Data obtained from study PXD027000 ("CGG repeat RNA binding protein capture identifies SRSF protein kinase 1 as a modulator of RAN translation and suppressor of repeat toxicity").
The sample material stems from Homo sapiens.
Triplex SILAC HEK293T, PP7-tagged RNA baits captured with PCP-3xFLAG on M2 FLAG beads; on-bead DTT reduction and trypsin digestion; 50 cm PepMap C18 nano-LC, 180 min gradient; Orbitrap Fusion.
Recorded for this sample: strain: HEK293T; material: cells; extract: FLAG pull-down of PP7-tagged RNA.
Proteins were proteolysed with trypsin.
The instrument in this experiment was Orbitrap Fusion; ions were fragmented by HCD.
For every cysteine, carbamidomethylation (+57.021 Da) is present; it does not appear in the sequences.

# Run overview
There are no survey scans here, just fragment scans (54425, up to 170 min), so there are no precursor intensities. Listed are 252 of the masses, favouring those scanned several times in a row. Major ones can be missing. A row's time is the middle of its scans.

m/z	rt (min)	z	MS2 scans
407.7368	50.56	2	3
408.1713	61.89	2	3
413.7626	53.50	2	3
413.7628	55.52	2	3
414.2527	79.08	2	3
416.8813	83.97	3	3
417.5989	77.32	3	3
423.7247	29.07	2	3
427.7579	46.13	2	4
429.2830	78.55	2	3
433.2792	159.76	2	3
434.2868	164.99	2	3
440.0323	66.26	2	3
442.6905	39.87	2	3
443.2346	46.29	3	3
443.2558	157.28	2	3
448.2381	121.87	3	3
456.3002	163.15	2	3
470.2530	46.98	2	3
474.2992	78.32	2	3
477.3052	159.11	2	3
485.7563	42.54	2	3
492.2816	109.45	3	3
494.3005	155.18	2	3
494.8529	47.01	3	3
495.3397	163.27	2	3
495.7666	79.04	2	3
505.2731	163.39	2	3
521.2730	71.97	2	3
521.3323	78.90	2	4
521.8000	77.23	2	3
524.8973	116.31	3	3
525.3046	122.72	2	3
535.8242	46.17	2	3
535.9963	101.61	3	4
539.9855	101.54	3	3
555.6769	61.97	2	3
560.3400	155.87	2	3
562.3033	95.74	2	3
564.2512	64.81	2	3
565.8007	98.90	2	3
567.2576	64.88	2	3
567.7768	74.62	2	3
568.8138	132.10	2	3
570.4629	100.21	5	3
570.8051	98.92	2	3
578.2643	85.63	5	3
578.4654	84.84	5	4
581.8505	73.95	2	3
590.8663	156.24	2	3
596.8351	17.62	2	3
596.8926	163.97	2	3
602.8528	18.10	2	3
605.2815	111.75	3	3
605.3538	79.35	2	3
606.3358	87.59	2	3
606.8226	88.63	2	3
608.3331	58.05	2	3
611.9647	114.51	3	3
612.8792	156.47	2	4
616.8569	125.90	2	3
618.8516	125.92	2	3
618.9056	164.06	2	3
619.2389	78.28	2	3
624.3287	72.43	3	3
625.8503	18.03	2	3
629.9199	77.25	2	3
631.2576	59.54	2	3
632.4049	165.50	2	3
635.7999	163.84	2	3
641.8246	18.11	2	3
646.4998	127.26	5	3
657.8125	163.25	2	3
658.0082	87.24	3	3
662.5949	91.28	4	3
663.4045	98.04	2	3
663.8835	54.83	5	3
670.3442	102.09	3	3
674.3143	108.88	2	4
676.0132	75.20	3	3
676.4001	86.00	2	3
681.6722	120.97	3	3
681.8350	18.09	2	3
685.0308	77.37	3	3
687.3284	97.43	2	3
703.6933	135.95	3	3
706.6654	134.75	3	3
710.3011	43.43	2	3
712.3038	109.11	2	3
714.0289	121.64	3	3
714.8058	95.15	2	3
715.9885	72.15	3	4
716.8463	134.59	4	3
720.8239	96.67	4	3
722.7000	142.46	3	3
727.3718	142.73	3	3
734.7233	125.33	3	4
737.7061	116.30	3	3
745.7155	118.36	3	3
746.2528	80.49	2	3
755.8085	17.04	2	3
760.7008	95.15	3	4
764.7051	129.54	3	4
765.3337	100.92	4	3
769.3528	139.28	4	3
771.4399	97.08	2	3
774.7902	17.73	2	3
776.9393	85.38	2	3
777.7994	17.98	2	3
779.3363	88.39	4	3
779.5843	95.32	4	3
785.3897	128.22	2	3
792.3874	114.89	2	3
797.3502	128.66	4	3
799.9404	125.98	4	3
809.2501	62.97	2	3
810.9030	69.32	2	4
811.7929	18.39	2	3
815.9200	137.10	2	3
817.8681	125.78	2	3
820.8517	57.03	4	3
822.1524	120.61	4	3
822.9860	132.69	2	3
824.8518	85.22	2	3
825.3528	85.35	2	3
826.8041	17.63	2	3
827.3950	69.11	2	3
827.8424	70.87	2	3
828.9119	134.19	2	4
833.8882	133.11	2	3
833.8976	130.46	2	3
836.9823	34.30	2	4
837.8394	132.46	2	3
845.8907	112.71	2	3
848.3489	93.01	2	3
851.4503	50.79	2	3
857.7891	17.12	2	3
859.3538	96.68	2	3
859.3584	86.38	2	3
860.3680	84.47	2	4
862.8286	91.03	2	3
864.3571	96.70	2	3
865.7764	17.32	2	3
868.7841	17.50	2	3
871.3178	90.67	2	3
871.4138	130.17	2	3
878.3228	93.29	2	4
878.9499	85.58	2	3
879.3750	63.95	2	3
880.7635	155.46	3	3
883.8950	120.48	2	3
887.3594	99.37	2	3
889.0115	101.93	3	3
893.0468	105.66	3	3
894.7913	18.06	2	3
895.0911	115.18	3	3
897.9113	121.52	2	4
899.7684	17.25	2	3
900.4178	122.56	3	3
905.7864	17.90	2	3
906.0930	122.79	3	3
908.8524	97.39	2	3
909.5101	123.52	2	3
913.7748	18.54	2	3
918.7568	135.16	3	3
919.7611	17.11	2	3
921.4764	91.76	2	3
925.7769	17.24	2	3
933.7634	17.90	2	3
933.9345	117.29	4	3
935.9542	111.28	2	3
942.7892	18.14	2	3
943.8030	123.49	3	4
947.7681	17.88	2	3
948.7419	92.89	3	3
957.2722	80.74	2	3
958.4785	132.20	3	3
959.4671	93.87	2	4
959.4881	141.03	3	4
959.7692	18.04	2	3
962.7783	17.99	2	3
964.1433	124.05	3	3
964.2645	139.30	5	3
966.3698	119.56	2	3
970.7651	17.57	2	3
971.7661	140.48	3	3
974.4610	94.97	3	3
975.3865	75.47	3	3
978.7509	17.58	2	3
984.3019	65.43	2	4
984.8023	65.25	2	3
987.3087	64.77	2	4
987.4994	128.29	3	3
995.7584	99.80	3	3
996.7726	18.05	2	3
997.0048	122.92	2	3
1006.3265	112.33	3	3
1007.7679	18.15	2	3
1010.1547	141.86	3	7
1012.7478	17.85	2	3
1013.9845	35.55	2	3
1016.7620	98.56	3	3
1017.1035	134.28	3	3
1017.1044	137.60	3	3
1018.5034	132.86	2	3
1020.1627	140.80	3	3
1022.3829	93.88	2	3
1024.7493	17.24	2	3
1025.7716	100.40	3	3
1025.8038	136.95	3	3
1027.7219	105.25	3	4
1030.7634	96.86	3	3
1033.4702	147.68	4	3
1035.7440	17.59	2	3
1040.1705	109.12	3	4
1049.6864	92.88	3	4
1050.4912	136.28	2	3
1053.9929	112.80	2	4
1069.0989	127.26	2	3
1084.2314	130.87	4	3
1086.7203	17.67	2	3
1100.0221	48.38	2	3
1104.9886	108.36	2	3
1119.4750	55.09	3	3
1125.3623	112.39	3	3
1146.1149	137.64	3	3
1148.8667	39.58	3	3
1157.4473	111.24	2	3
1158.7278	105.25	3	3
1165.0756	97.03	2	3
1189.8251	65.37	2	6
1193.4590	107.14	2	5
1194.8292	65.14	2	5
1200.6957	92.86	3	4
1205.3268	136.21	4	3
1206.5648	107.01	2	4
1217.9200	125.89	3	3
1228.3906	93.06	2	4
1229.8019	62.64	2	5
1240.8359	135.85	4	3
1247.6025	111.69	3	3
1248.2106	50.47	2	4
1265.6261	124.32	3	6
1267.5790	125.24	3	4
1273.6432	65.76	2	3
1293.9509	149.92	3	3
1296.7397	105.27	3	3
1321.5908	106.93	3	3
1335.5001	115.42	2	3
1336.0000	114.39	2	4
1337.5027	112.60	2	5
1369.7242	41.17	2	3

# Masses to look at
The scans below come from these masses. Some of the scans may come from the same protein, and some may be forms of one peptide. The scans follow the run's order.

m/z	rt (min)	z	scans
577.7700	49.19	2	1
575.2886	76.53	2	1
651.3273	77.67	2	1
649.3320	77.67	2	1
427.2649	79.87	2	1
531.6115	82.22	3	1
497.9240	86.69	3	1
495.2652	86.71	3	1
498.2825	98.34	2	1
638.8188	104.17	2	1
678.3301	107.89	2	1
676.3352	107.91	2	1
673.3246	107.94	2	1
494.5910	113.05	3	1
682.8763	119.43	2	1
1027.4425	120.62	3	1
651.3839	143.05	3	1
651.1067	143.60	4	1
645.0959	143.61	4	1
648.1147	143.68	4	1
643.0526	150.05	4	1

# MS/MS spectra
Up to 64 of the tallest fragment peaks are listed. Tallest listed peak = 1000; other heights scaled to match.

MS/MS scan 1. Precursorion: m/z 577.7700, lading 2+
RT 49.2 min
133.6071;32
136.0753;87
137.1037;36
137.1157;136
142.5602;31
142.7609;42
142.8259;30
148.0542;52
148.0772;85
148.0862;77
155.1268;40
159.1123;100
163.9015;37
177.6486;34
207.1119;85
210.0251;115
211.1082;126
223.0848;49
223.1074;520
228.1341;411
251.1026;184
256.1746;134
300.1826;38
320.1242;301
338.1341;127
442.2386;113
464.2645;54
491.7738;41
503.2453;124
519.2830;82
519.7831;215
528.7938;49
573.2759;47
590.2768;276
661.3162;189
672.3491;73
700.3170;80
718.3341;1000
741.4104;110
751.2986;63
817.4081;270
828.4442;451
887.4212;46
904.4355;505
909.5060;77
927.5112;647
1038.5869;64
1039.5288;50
Rank 1: SYSVGASGSSSR(+10.01)
How sure: near certain, 99%
From: Cleavage and polyadenylation specificity factor subunit 7 (CPSF7, Q8N684)
Fragment annotation: 136.0753 (Y immonium); 223.1074 (a2); 228.1341 (VGA internal); 251.1026 (b2); 320.1242 (b3-H2O); 338.1341 (b3); 503.2453 (y5); 590.2768 (y6); 661.3162 (y7); 718.3341 (y8); 817.4081 (y9); 904.4355 (y10)

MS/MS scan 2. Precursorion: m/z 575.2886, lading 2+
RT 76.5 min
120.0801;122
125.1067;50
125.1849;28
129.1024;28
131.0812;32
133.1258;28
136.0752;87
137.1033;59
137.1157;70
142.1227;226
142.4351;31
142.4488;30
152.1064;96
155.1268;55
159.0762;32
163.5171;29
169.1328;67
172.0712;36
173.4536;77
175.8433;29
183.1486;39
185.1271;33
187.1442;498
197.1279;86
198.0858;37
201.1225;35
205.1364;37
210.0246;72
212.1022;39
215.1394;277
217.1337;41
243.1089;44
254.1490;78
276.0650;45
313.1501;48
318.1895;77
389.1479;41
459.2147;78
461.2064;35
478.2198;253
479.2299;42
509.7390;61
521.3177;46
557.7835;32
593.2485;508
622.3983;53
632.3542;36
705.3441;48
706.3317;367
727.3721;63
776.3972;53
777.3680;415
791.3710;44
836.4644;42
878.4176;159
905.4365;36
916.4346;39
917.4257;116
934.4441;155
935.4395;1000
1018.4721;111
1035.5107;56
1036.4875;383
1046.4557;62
Rank 1: LTGTAIDCYK(+8.01)
How sure: near certain, 99%
From: Pre-mRNA-splicing factor 38A (PRPF38A, Q8NAV1)
Fragment annotation: 131.0812 (TG-CO internal); 136.0752 (Y immonium); 137.1157 (y1-H2O); 155.1268 (y1); 159.0762 (TG internal); 185.1271 (AI internal); 187.1442 (a2); 197.1279 (b2-H2O); 215.1394 (b2); 254.1490 (b3-H2O); 276.0650 (DC internal); 318.1895 (y2); 389.1479 (IDC internal); 459.2147 (y8-H2O++); 478.2198 (y3); 509.7390 (y9-H2O++); 593.2485 (y4); 706.3317 (y5); 777.3680 (y6); 878.4176 (y7); 917.4257 (y8-H2O); 935.4395 (y8); 1018.4721 (y9-H2O); 1036.4875 (y9)

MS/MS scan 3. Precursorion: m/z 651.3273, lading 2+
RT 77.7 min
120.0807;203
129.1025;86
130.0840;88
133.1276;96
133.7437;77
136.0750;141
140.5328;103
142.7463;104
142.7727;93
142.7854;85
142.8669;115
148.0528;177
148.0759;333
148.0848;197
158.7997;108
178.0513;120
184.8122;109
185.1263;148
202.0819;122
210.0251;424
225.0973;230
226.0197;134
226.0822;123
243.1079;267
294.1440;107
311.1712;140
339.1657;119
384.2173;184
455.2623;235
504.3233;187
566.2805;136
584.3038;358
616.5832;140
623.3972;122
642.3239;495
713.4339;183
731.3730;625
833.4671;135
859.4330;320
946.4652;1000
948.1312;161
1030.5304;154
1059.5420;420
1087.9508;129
Rank 1: QNLSQFEAQAR(+10.01)
How sure: near certain, 99%
From: Cleavage and polyadenylation specificity factor subunit 7 (CPSF7, Q8N684)
Fragment annotation: 120.0807 (F immonium); 185.1263 (y1); 225.0973 (b2-H2O); 226.0822 (b2-NH3); 243.1079 (b2); 339.1657 (b3-NH3); 384.2173 (y3); 455.2623 (y4); 584.3038 (y5); 642.3239 (parent-H2O++); 731.3730 (y6); 859.4330 (y7); 946.4652 (y8); 1059.5420 (y9)

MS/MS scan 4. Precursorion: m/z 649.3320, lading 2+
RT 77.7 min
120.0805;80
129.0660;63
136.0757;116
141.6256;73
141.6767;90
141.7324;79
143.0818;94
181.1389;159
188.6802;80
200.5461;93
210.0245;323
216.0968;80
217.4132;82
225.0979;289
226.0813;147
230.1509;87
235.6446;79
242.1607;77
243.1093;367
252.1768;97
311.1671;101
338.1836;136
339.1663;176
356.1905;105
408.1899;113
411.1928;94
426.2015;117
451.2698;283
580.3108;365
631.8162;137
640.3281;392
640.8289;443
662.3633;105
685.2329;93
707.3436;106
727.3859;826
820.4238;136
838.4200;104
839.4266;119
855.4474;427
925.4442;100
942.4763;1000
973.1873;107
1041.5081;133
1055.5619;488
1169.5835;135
Compared with scan 3, this peptide measures about 3.99 Da lighter. Shared peaks include that scan's b2. Shifted by that mass: that scan's y1 to 181.1389, y4 to 451.2698, y5 to 580.3108, y6 to 727.3859, y7 to 855.4474.
Rank 1: QNLSQFEAQAR(+6.02)
How sure: near certain, 99%
From: Cleavage and polyadenylation specificity factor subunit 7 (CPSF7, Q8N684)
Fragment annotation: 120.0805 (F immonium); 181.1389 (y1); 216.0968 (SQ internal); 225.0979 (b2-H2O); 226.0813 (b2-NH3); 243.1093 (b2); 252.1768 (y2); 338.1836 (b3-H2O); 339.1663 (b3-NH3); 356.1905 (b3); 426.2015 (b4-NH3); 451.2698 (y4); 580.3108 (y5); 640.3281 (parent-H2O++); 640.8289 (parent-NH3++); 727.3859 (y6); 838.4200 (y7-NH3); 855.4474 (y7); 925.4442 (y8-NH3); 942.4763 (y8); 1055.5619 (y9); 1169.5835 (y10)

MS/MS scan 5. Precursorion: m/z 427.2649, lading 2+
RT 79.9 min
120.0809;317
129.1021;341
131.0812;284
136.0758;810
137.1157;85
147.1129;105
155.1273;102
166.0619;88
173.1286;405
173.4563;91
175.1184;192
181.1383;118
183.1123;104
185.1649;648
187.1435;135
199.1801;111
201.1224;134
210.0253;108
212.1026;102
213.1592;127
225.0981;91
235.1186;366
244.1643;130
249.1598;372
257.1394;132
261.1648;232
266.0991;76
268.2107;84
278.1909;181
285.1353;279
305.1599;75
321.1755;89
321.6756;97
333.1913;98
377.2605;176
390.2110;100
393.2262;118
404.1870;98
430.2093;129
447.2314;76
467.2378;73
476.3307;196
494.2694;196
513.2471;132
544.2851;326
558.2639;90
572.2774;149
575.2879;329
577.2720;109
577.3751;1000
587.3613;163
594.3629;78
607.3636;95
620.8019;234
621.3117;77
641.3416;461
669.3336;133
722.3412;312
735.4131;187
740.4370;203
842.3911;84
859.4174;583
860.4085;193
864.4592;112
Rank 1: LYTVVPR(+6.02)
How sure: near certain, 99%
From: Isoleucine--tRNA ligase, cytoplasmic (IARS1, P41252)
Fragment annotation: 136.0758 (Y immonium); 181.1383 (y1); 249.1598 (a2); 261.1648 (y2-NH3); 278.1909 (y2); 377.2605 (y3); 476.3307 (y4); 577.3751 (y5); 740.4370 (y6)

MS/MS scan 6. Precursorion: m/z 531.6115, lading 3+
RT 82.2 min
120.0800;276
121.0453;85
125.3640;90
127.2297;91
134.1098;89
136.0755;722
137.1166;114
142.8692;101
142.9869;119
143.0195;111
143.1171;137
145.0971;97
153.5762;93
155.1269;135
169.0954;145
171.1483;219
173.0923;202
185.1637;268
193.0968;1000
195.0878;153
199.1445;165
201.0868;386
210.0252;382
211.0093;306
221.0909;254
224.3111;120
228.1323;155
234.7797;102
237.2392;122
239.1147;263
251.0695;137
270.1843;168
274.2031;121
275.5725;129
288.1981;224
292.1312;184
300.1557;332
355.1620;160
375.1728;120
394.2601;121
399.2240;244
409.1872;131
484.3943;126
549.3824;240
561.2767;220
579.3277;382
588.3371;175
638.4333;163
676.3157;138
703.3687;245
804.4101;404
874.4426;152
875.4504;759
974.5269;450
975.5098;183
Rank 1: GYAEVVVASENSVHK(+4.03)
How sure: near certain, 99%
From: Cleavage and polyadenylation specificity factor subunit 7 (CPSF7, Q8N684)
Fragment annotation: 134.1098 (y1-NH3); 136.0755 (Y immonium); 193.0968 (a2); 221.0909 (b2); 270.1843 (y2-H2O); 288.1981 (y2); 292.1312 (b3); 300.1557 (AEV internal); 399.2240 (AEVV internal); 588.3371 (y5); 804.4101 (y7); 875.4504 (y8); 974.5269 (y9)

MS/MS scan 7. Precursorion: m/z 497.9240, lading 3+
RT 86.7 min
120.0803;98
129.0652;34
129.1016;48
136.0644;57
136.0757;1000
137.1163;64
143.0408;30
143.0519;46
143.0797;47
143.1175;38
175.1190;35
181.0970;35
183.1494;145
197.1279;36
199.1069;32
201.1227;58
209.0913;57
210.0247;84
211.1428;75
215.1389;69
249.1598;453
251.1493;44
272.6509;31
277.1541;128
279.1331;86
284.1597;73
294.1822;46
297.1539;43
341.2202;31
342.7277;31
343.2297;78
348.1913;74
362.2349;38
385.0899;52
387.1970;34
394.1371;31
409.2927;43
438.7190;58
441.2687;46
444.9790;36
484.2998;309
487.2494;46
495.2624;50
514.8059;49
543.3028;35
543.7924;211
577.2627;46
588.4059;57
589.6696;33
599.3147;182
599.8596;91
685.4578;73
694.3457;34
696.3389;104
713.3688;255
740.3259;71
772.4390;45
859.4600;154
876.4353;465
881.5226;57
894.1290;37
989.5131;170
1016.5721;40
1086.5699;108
Rank 1: YLEPLYNDYR(+10.01)K(+8.01)
How sure: near certain, 99%
From: Pre-mRNA-splicing factor 38A (PRPF38A, Q8NAV1)
Fragment annotation: 136.0757 (Y immonium); 137.1163 (y1-H2O); 183.1494 (PL-CO internal); 211.1428 (PL internal); 249.1598 (a2); 277.1541 (b2); 438.7190 (y6++); 484.2998 (y3); 495.2624 (y7++); 543.7924 (y8++); 696.3389 (y5-NH3); 713.3688 (y5); 876.4353 (y6); 989.5131 (y7); 1086.5699 (y8)

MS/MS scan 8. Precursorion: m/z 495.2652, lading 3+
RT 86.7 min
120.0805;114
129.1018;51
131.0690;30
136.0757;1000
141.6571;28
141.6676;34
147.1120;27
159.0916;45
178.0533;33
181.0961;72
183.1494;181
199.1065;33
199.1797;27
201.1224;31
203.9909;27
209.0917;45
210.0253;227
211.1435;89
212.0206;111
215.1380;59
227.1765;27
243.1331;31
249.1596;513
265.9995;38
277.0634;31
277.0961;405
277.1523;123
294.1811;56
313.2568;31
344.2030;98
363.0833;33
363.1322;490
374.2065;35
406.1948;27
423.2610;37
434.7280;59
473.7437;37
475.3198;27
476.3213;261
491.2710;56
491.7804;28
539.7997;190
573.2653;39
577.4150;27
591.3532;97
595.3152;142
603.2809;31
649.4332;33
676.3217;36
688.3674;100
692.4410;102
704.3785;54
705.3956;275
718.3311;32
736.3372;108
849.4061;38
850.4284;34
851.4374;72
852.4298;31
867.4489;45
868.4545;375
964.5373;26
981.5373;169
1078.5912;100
Against scan 7, the neutral mass is about 7.98 Da lighter. The peaks in common include that scan's b2. Shifted by that mass, divided by the ion's charge: scan 7's y3 to 476.3213, y5 to 705.3956, y6 to 868.4545, y6++ to 434.7280, y7 to 981.5373.
Rank 1: YLEPLYNDYR(+6.02)K(+4.03)
How sure: near certain, 99%
From: Pre-mRNA-splicing factor 38A (PRPF38A, Q8NAV1)
Fragment annotation: 136.0757 (Y immonium); 183.1494 (PL-CO internal); 211.1435 (PL internal); 215.1380 (LE-CO internal); 243.1331 (LE internal); 249.1596 (a2); 277.1523 (b2); 313.2568 (y2); 374.2065 (PLY internal); 406.1948 (b3); 434.7280 (y6++); 476.3213 (y3); 491.2710 (y7++); 539.7997 (y8++); 591.3532 (y4); 595.3152 (y9-H2O++); 688.3674 (y5-NH3); 705.3956 (y5); 850.4284 (y6-H2O); 851.4374 (y6-NH3); 868.4545 (y6); 981.5373 (y7); 1078.5912 (y8)

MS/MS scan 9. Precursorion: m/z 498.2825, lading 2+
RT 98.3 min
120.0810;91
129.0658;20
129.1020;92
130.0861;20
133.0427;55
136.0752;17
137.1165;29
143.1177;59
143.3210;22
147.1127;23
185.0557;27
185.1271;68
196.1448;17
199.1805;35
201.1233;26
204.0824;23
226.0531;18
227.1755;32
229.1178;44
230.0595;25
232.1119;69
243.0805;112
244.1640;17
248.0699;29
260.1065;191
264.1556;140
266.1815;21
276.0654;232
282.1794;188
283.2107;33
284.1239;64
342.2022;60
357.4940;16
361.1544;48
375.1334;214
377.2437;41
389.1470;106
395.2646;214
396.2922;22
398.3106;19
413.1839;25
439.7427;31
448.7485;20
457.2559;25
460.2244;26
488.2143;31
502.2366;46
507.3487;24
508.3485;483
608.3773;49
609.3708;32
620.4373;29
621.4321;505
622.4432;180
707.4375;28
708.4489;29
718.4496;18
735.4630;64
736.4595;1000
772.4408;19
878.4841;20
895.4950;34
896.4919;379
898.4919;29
Rank 1: VCDIILPR(+10.01)
How sure: near certain, 99%
From: Pre-mRNA-splicing factor 38A (PRPF38A, Q8NAV1)
Fragment annotation: 133.0427 (C(cam) immonium); 185.1271 (y1); 199.1805 (II-CO internal); 201.1233 (DI-CO internal); 227.1755 (II internal); 229.1178 (DI internal); 232.1119 (a2); 248.0699 (CD-CO internal); 260.1065 (b2); 276.0654 (CD internal); 282.1794 (y2); 342.2022 (DII internal); 375.1334 (b3); 389.1470 (CDI internal); 395.2646 (y3); 439.7427 (y7-H2O++); 448.7485 (y7++); 460.2244 (a4); 488.2143 (b4); 502.2366 (CDII internal); 508.3485 (y4); 621.4321 (y5); 718.4496 (y6-H2O); 736.4595 (y6); 878.4841 (y7-H2O); 896.4919 (y7)

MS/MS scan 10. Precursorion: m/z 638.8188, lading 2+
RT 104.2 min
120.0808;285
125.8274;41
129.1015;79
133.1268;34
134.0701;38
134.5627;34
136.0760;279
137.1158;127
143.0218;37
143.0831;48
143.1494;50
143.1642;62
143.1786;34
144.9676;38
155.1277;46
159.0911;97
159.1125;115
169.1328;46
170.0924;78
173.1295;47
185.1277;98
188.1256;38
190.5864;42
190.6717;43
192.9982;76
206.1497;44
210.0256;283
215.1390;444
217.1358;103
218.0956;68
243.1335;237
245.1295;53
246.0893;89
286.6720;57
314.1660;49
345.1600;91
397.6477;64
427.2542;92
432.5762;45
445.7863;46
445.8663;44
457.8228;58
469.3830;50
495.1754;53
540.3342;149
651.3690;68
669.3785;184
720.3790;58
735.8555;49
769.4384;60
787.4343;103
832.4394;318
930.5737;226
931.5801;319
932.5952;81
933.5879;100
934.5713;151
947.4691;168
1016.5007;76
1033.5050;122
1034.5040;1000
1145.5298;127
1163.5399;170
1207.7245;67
Rank 1: LESDYEILER(+10.01)
How sure: near certain, 99%
From: Isoleucine--tRNA ligase, cytoplasmic (IARS1, P41252)
Fragment annotation: 136.0760 (Y immonium); 185.1277 (y1); 215.1390 (a2); 243.1335 (b2); 314.1660 (y2); 427.2542 (y3); 540.3342 (y4); 651.3690 (y5-H2O); 669.3785 (y5); 832.4394 (y6); 947.4691 (y7); 1016.5007 (y8-H2O); 1034.5040 (y8); 1145.5298 (y9-H2O); 1163.5399 (y9)

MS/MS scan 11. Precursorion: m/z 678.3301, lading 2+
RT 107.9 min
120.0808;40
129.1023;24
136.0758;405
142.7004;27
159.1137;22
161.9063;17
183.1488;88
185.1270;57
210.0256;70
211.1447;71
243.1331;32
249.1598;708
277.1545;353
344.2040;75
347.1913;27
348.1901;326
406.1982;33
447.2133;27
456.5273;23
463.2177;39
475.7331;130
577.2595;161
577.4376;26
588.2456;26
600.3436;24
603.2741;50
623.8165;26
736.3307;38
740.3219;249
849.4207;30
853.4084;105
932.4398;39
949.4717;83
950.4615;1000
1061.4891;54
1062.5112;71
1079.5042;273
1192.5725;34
Compared with scan 7, the neutral mass is about 136.10 Da lighter. The peaks in common include scan 7's b2. Moved by the same mass: scan 7's y3 to 348.1901 (y2 here), y5 to 577.2595 (y4 here), y6 to 740.3219 (y5 here), y7 to 853.4084 (y6 here), y8 to 950.4615 (y7 here).
Rank 1: YLEPLYNDYR(+10.01)
How sure: near certain, 99%
From: Pre-mRNA-splicing factor 38A (PRPF38A, Q8NAV1)
Fragment annotation: 136.0758 (Y immonium); 183.1488 (PL-CO internal); 185.1270 (y1); 211.1447 (PL internal); 243.1331 (LE internal); 249.1598 (a2); 277.1545 (b2); 348.1901 (y2); 406.1982 (b3); 463.2177 (y3); 475.7331 (y7++); 577.2595 (y4); 603.2741 (PLYND internal); 740.3219 (y5); 853.4084 (y6); 950.4615 (y7); 1061.4891 (y8-H2O); 1079.5042 (y8)

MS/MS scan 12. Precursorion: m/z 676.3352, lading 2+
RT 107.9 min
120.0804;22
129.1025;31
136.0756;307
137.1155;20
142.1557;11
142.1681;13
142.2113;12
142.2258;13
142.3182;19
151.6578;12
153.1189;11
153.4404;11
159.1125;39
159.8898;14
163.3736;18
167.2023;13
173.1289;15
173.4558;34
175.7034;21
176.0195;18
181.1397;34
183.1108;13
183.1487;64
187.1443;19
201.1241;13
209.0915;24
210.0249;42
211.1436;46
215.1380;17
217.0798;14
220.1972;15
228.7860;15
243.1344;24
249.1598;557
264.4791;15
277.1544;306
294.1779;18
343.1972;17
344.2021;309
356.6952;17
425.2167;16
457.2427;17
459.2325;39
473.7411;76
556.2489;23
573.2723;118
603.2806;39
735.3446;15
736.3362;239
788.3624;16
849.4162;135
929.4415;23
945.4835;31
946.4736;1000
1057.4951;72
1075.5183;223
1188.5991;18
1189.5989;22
Relative to scan 11, the neutral mass is about 3.99 Da lighter. Shared peaks include that scan's b2. Shifted by that mass: scan 11's y1 to 181.1397, y2 to 344.2021, y3 to 459.2325, y4 to 573.2723, y5 to 736.3362.
Rank 1: YLEPLYNDYR(+6.02)
How sure: near certain, 99%
From: Pre-mRNA-splicing factor 38A (PRPF38A, Q8NAV1)
Fragment annotation: 136.0756 (Y immonium); 181.1397 (y1); 183.1487 (PL-CO internal); 211.1436 (PL internal); 215.1380 (LE-CO internal); 243.1344 (LE internal); 249.1598 (a2); 277.1544 (b2); 344.2021 (y2); 425.2167 (y6++); 459.2325 (y3); 473.7411 (y7++); 556.2489 (y4-NH3); 573.2723 (y4); 603.2806 (PLYND internal); 736.3362 (y5); 849.4162 (y6); 929.4415 (y7-NH3); 946.4736 (y7); 1057.4951 (y8-H2O); 1075.5183 (y8); 1188.5991 (y9); 1189.5989 (y9 iso1)

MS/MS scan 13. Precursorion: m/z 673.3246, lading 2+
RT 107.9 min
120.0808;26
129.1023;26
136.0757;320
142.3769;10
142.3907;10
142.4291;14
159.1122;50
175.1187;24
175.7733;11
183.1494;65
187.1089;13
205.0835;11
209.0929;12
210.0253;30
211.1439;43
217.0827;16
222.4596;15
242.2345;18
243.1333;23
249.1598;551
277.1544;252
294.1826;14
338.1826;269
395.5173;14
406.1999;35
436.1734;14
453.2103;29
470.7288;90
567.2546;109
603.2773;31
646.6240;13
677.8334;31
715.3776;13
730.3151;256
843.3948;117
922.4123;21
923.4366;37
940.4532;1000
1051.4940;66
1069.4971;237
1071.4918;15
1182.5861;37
Against scan 12, this peptide measures about 6.02 Da lighter. The peaks in common include scan 12's b2. Shifted by that mass: scan 12's y1 to 175.1187, y2 to 338.1826, y3 to 453.2103, y4 to 567.2546, y5 to 730.3151.
Rank 1: YLEPLYNDYR
How sure: near certain, 99%
From: Pre-mRNA-splicing factor 38A (PRPF38A, Q8NAV1)
Fragment annotation: 136.0757 (Y immonium); 175.1187 (y1); 183.1494 (PL-CO internal); 211.1439 (PL internal); 243.1333 (LE internal); 249.1598 (a2); 277.1544 (b2); 338.1826 (y2); 406.1999 (b3); 453.2103 (y3); 470.7288 (y7++); 567.2546 (y4); 603.2773 (PLYND internal); 730.3151 (y5); 843.3948 (y6); 923.4366 (y7-NH3); 940.4532 (y7); 1051.4940 (y8-H2O); 1069.4971 (y8); 1182.5861 (y9)

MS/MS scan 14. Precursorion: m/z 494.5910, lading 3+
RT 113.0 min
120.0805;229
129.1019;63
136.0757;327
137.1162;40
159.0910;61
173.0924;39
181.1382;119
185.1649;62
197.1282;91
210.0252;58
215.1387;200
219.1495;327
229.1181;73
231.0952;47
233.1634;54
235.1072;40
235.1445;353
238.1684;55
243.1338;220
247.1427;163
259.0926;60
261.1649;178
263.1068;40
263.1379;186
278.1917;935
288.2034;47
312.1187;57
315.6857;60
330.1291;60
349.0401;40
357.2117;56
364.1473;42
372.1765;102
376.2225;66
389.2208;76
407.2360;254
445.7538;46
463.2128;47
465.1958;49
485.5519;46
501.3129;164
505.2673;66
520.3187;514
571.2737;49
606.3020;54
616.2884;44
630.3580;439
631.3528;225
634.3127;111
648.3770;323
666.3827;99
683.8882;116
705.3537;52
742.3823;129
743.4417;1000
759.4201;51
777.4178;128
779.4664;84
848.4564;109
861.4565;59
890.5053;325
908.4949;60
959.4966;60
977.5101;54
Rank 1: YVLEEAEQLEPR(+6.02)
How sure: near certain, 99%
From: Pre-mRNA-splicing factor 38A (PRPF38A, Q8NAV1)
Fragment annotation: 136.0757 (Y immonium); 181.1382 (y1); 215.1387 (LE-CO internal); 235.1445 (a2); 243.1338 (LE internal); 259.0926 (EE internal); 261.1649 (y2-NH3); 263.1379 (b2); 278.1917 (y2); 312.1187 (EEA-H2O internal); 315.6857 (y5-H2O++); 330.1291 (EEA internal); 372.1765 (LEE internal); 376.2225 (b3); 389.2208 (y6++); 407.2360 (y3); 505.2673 (b4); 520.3187 (y4); 616.2884 (b5-H2O); 630.3580 (y5-H2O); 631.3528 (y5-NH3); 634.3127 (b5); 648.3770 (y5); 705.3537 (b6); 759.4201 (y6-H2O); 777.4178 (y6); 848.4564 (y7); 959.4966 (y8-H2O); 977.5101 (y8)

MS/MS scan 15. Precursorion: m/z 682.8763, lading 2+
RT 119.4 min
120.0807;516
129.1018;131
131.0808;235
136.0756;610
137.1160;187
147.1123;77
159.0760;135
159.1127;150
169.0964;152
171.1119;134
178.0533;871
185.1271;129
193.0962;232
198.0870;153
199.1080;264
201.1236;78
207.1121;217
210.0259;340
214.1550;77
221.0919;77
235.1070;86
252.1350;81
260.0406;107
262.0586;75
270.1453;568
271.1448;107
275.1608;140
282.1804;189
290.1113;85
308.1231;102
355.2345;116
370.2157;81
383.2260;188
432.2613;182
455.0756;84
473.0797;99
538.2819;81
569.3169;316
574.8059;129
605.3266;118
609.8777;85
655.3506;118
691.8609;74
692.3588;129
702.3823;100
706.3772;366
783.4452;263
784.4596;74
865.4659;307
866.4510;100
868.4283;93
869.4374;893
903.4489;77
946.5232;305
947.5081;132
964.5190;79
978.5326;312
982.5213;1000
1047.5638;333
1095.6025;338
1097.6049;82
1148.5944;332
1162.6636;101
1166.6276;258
Rank 1: TPAILYTYSGLR(+10.01)
How sure: near certain, 99%
From: Cleavage and polyadenylation specificity factor subunit 7 (CPSF7, Q8N684)
Fragment annotation: 136.0756 (Y immonium); 171.1119 (a2); 185.1271 (y1); 199.1080 (b2); 252.1350 (b3-H2O); 270.1453 (b3); 282.1804 (PAI internal); 290.1113 (YSG-H2O internal); 308.1231 (YSG internal); 355.2345 (y3); 383.2260 (b4); 605.3266 (y5); 706.3772 (y6); 869.4374 (y7); 964.5190 (y8-H2O); 982.5213 (y8); 1095.6025 (y9); 1166.6276 (y10)

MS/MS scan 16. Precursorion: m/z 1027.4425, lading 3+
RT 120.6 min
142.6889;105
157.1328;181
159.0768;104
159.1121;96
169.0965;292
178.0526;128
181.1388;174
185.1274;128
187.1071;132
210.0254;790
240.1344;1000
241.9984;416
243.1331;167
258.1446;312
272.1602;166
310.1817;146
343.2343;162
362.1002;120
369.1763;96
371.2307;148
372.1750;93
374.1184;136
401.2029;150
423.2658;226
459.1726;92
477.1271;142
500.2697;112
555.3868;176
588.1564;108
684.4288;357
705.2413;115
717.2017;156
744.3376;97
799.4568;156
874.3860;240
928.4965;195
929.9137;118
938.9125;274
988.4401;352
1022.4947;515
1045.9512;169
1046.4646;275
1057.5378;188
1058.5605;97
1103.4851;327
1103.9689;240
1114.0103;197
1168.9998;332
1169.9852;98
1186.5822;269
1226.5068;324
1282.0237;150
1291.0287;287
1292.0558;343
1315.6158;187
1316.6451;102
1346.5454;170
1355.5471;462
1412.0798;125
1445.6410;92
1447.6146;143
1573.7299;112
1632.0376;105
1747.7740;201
Rank 1: VSALEEDMDDVESSEEEEEEDEK(+4.03)LER(+6.02)
How sure: near certain, 99%
From: Pre-mRNA-splicing factor 38A (PRPF38A, Q8NAV1)
Fragment annotation: 157.1328 (AL-CO internal); 159.0768 (SA internal); 159.1121 (a2); 169.0965 (b2-H2O); 181.1388 (y1); 185.1274 (AL internal); 187.1071 (b2); 240.1344 (b3-H2O); 243.1331 (LE internal); 258.1446 (b3); 272.1602 (SAL internal); 310.1817 (y2); 343.2343 (a4); 362.1002 (DMD internal); 371.2307 (b4); 372.1750 (LEE internal); 374.1184 (EED internal); 401.2029 (SALE internal); 423.2658 (y3); 459.1726 (DDVE internal); 477.1271 (DMDD internal); 500.2697 (b5); 555.3868 (y4); 684.4288 (y5); 744.3376 (b7); 799.4568 (y6); 874.3860 (y14++); 928.4965 (y7); 929.9137 (y15-H2O++); 938.9125 (y15++); 988.4401 (y16++); 1045.9512 (y17++); 1057.5378 (y8); 1103.4851 (y18++); 1168.9998 (y19++); 1186.5822 (y9); 1226.5068 (y20++); 1282.0237 (y21-H2O++); 1291.0287 (y21++); 1315.6158 (y10); 1346.5454 (y22-H2O++); 1355.5471 (y22++); 1412.0798 (y23++); 1447.6146 (y24++); 1573.7299 (y12); 1747.7740 (y14)

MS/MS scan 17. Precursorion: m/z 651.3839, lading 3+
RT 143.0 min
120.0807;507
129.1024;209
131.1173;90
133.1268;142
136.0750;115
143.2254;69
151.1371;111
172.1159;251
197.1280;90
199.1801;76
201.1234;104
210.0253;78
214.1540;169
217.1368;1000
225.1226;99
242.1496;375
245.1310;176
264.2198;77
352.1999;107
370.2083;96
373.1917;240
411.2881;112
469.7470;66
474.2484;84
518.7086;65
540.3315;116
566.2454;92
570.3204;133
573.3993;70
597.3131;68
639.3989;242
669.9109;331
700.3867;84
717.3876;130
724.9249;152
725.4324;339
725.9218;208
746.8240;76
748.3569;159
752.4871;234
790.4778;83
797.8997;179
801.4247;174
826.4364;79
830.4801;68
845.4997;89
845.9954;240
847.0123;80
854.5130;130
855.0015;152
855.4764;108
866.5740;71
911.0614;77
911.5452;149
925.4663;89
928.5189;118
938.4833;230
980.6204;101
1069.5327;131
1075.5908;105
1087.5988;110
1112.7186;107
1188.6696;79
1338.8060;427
Rank 1: MLQIQPEK(+4.03)DIIVEFIK(+4.03)
How sure: near certain, 99%
From: Pre-mRNA-splicing factor 38A (PRPF38A, Q8NAV1)
Fragment annotation: 120.0807 (F immonium); 133.1268 (y1-H2O); 151.1371 (y1); 214.1540 (LQ-CO internal); 217.1368 (a2); 242.1496 (LQ internal); 245.1310 (b2); 264.2198 (y2); 370.2083 (QIQ internal); 373.1917 (b3); 411.2881 (y3); 474.2484 (PEK(+4.03)D internal); 540.3315 (y4); 597.3131 (b5-NH3); 639.3989 (y5); 669.9109 (y11++); 724.9249 (y12-H2O++); 725.4324 (y12-NH3++); 752.4871 (y6); 790.4778 (y13++); 845.4997 (y14-H2O++); 845.9954 (y14-NH3++); 854.5130 (y14++); 911.0614 (y15++); 1112.7186 (y9); 1338.8060 (y11)

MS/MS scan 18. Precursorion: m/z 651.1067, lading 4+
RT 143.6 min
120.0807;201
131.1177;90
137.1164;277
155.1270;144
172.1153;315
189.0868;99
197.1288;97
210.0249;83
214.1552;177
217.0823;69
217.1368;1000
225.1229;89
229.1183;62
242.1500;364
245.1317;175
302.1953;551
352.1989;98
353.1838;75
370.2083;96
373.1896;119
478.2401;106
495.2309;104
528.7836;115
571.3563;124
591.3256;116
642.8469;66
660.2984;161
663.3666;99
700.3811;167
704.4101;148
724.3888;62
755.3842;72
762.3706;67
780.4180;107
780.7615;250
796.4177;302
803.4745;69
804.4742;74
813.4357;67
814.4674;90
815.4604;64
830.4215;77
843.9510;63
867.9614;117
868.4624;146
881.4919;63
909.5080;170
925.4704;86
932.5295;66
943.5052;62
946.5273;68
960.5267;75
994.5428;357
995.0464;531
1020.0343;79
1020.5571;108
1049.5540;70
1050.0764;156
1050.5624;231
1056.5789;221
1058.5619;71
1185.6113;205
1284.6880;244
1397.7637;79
Compared with scan 17, the neutral mass is about 649.27 Da heavier. Shared peaks include scan 17's b2 and b3. Moved by the same mass, divided by the ion's charge: scan 17's y11++ to 994.5428 (y16++ here).
Rank 1: MLQIQPEK(+8.01)DIIVEFIK(+8.01)NEDFK(+8.01)
How sure: near certain, 99%
From: Pre-mRNA-splicing factor 38A (PRPF38A, Q8NAV1)
Fragment annotation: 120.0807 (F immonium); 137.1164 (y1-H2O); 155.1270 (y1); 214.1552 (LQ-CO internal); 217.1368 (a2); 229.1183 (DI internal); 242.1500 (LQ internal); 245.1317 (b2); 302.1953 (y2); 370.2083 (QIQ internal); 373.1896 (b3); 478.2401 (PEK(+8.01)D internal); 495.2309 (K(+8.01)NED internal); 528.7836 (y8++); 591.3256 (PEK(+8.01)DI internal); 642.8469 (y10++); 660.2984 (y5); 663.3666 (y16+++); 700.3811 (b12-NH3++); 704.4101 (PEK(+8.01)DII internal); 796.4177 (y6); 813.4357 (y13++); 881.4919 (y14++); 909.5080 (y7); 994.5428 (y16++); 995.0464 (y16++ iso1); 1049.5540 (y17-H2O++); 1050.0764 (y17-NH3++); 1056.5789 (y8); 1058.5619 (y17++); 1185.6113 (y9); 1284.6880 (y10); 1397.7637 (y11)

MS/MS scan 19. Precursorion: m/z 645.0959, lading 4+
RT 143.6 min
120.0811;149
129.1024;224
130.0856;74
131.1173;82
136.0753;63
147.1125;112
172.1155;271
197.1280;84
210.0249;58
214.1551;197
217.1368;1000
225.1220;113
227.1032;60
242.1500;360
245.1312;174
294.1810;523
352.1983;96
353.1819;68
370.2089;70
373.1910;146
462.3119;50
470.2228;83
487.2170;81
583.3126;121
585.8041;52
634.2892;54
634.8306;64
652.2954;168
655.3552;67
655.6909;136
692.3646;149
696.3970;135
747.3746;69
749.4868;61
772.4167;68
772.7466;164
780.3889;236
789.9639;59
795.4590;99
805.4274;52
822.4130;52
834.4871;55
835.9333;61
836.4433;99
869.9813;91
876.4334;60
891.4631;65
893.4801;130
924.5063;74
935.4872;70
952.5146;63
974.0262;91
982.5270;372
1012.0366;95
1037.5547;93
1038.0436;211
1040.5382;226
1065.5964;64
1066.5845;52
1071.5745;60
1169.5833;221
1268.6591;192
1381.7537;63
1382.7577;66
Against scan 18, this peptide measures about 24.04 Da lighter. The peaks in common include that scan's b2 and b3. Moved by the same mass, divided by the ion's charge: scan 18's y16++ to 982.5270.
Rank 1: MLQIQPEKDIIVEFIKNEDFK
How sure: near certain, 99%
From: Pre-mRNA-splicing factor 38A (PRPF38A, Q8NAV1)
Fragment annotation: 120.0811 (F immonium); 129.1024 (y1-H2O); 130.0856 (y1-NH3); 147.1125 (y1); 214.1551 (LQ-CO internal); 217.1368 (a2); 227.1032 (PE internal); 242.1500 (LQ internal); 245.1312 (b2); 294.1810 (y2); 370.2089 (QIQ internal); 373.1910 (b3); 470.2228 (PEKD internal); 487.2170 (KNED internal); 583.3126 (PEKDI internal); 634.2892 (y5-H2O); 634.8306 (y10++); 652.2954 (y5); 655.3552 (b11++); 696.3970 (PEKDII internal); 780.3889 (y6); 805.4274 (y13++); 822.4130 (b7-H2O); 876.4334 (y7-NH3); 893.4801 (y7); 982.5270 (y16++); 1012.0366 (b17-NH3++); 1037.5547 (y17-H2O++); 1038.0436 (y17-NH3++); 1040.5382 (y8); 1169.5833 (y9); 1268.6591 (y10); 1381.7537 (y11); 1382.7577 (y11 iso1)

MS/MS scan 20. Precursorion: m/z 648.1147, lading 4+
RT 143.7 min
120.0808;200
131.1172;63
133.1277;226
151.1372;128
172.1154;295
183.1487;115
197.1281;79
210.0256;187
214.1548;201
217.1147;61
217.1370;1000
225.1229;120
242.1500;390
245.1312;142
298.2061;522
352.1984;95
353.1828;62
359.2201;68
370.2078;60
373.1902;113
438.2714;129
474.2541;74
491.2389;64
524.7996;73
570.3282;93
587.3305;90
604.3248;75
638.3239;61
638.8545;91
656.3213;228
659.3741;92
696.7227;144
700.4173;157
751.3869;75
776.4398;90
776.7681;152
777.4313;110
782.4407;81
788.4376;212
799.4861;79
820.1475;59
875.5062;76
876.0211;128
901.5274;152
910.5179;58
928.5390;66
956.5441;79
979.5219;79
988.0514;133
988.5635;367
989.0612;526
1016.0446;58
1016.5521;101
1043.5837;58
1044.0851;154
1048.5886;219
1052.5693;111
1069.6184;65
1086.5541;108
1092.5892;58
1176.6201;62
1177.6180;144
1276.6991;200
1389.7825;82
Relative to scan 19, the neutral mass is about 12.08 Da heavier. Shared peaks include scan 19's b2 and b3. Shifted by that mass, divided by the ion's charge: scan 19's y16++ to 988.5635.
Rank 1: MLQIQPEK(+4.03)DIIVEFIK(+4.03)NEDFK(+4.03)
How sure: near certain, 99%
From: Pre-mRNA-splicing factor 38A (PRPF38A, Q8NAV1)
Fragment annotation: 120.0808 (F immonium); 133.1277 (y1-H2O); 151.1372 (y1); 214.1548 (LQ-CO internal); 217.1370 (a2); 242.1500 (LQ internal); 245.1312 (b2); 298.2061 (y2); 359.2201 (PEK(+4.03) internal); 370.2078 (QIQ internal); 373.1902 (b3); 491.2389 (K(+4.03)NED internal); 524.7996 (y8++); 587.3305 (PEK(+4.03)DI internal); 638.8545 (y10++); 656.3213 (y5); 659.3741 (y16+++); 700.4173 (PEK(+4.03)DII internal); 782.4407 (y19+++); 788.4376 (y6); 875.5062 (y14++); 901.5274 (y7); 988.5635 (y16++); 989.0612 (y16++ iso1); 1043.5837 (y17-H2O++); 1044.0851 (y17-NH3++); 1048.5886 (y8); 1177.6180 (y9); 1276.6991 (y10); 1389.7825 (y11)

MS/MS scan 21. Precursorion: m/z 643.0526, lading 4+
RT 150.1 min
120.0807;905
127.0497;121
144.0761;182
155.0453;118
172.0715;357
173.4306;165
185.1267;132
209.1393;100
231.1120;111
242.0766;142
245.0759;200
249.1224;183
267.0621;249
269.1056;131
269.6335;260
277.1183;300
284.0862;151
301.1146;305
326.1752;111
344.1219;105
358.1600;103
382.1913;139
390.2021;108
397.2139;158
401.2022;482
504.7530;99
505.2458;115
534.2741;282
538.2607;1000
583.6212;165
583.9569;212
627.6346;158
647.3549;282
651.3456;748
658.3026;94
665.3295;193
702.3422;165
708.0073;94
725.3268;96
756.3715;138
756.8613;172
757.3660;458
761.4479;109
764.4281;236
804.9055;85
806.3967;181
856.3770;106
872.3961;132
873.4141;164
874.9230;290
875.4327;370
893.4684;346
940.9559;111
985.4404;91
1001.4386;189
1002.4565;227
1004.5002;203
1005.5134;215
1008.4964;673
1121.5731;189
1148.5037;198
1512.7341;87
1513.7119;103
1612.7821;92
Rank 1: NGEFELMHVDEFIDELLHSER(+10.01)
How sure: near certain, 99%
From: Pre-mRNA-splicing factor 38A (PRPF38A, Q8NAV1)
Fragment annotation: 120.0807 (F immonium); 144.0761 (a2); 155.0453 (b2-NH3); 172.0715 (b2); 185.1267 (y1); 245.0759 (DE internal); 249.1224 (EF-CO internal); 269.1056 (MH internal); 269.6335 (y4++); 277.1183 (EF internal); 284.0862 (b3-NH3); 301.1146 (b3); 326.1752 (y5++); 358.1600 (IDE internal); 382.1913 (LMH internal); 390.2021 (FEL internal); 401.2022 (y3); 504.7530 (y8++); 538.2607 (y4); 583.6212 (y14+++); 583.9569 (y14+++ iso1); 651.3456 (y5); 708.0073 (y17+++); 756.8613 (y12++); 764.4281 (y6); 806.3967 (y13++); 874.9230 (y14++); 875.4327 (y14++ iso1); 893.4684 (y7); 1008.4964 (y8); 1121.5731 (y9); 1512.7341 (y12)

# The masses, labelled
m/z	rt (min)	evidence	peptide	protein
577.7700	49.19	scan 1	SYSVGASGSSSR(+10.01)	CPSF7
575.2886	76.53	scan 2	LTGTAIDCYK(+8.01)	PRPF38A
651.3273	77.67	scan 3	QNLSQFEAQAR(+10.01)	CPSF7
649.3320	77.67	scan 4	QNLSQFEAQAR(+6.02)	CPSF7
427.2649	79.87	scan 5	LYTVVPR(+6.02)	IARS1
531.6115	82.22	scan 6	GYAEVVVASENSVHK(+4.03)	CPSF7
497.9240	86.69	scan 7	YLEPLYNDYR(+10.01)K(+8.01)	PRPF38A
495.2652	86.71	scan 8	YLEPLYNDYR(+6.02)K(+4.03)	PRPF38A
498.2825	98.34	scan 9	VCDIILPR(+10.01)	PRPF38A
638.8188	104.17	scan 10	LESDYEILER(+10.01)	IARS1
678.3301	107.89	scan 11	YLEPLYNDYR(+10.01)	PRPF38A
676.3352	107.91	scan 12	YLEPLYNDYR(+6.02)	PRPF38A
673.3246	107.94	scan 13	YLEPLYNDYR	PRPF38A
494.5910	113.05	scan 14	YVLEEAEQLEPR(+6.02)	PRPF38A
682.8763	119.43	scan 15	TPAILYTYSGLR(+10.01)	CPSF7
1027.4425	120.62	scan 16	VSALEEDMDDVESSEEEEEEDEK(+4.03)LER(+6.02)	PRPF38A
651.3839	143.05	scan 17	MLQIQPEK(+4.03)DIIVEFIK(+4.03)	PRPF38A
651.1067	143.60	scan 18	MLQIQPEK(+8.01)DIIVEFIK(+8.01)NEDFK(+8.01)	PRPF38A
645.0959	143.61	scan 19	MLQIQPEKDIIVEFIKNEDFK	PRPF38A
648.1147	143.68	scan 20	MLQIQPEK(+4.03)DIIVEFIK(+4.03)NEDFK(+4.03)	PRPF38A
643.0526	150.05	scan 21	NGEFELMHVDEFIDELLHSER(+10.01)	PRPF38A

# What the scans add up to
- Scans 1, 3, 4, 6 and 15: 4 peptides of Cleavage and polyadenylation specificity factor subunit 7 (CPSF7, Q8N684). These scans cover residues 67-78, 126-140, 163-173 and 407-418 of its 471 residues.
- Scans 2, 7, 8, 9, 11, 12, 13, 14, 16, 17, 18, 19, 20 and 21: 9 peptides of Pre-mRNA-splicing factor 38A (PRPF38A, Q8NAV1). These scans cover residues 77-97, 109-129, 136-164 and 169-206 of its 312 residues.
- Scans 5 and 10: 2 peptides of Isoleucine--tRNA ligase, cytoplasmic (IARS1, P41252). These scans cover residues 269-278 and 716-722 of its 1262 residues.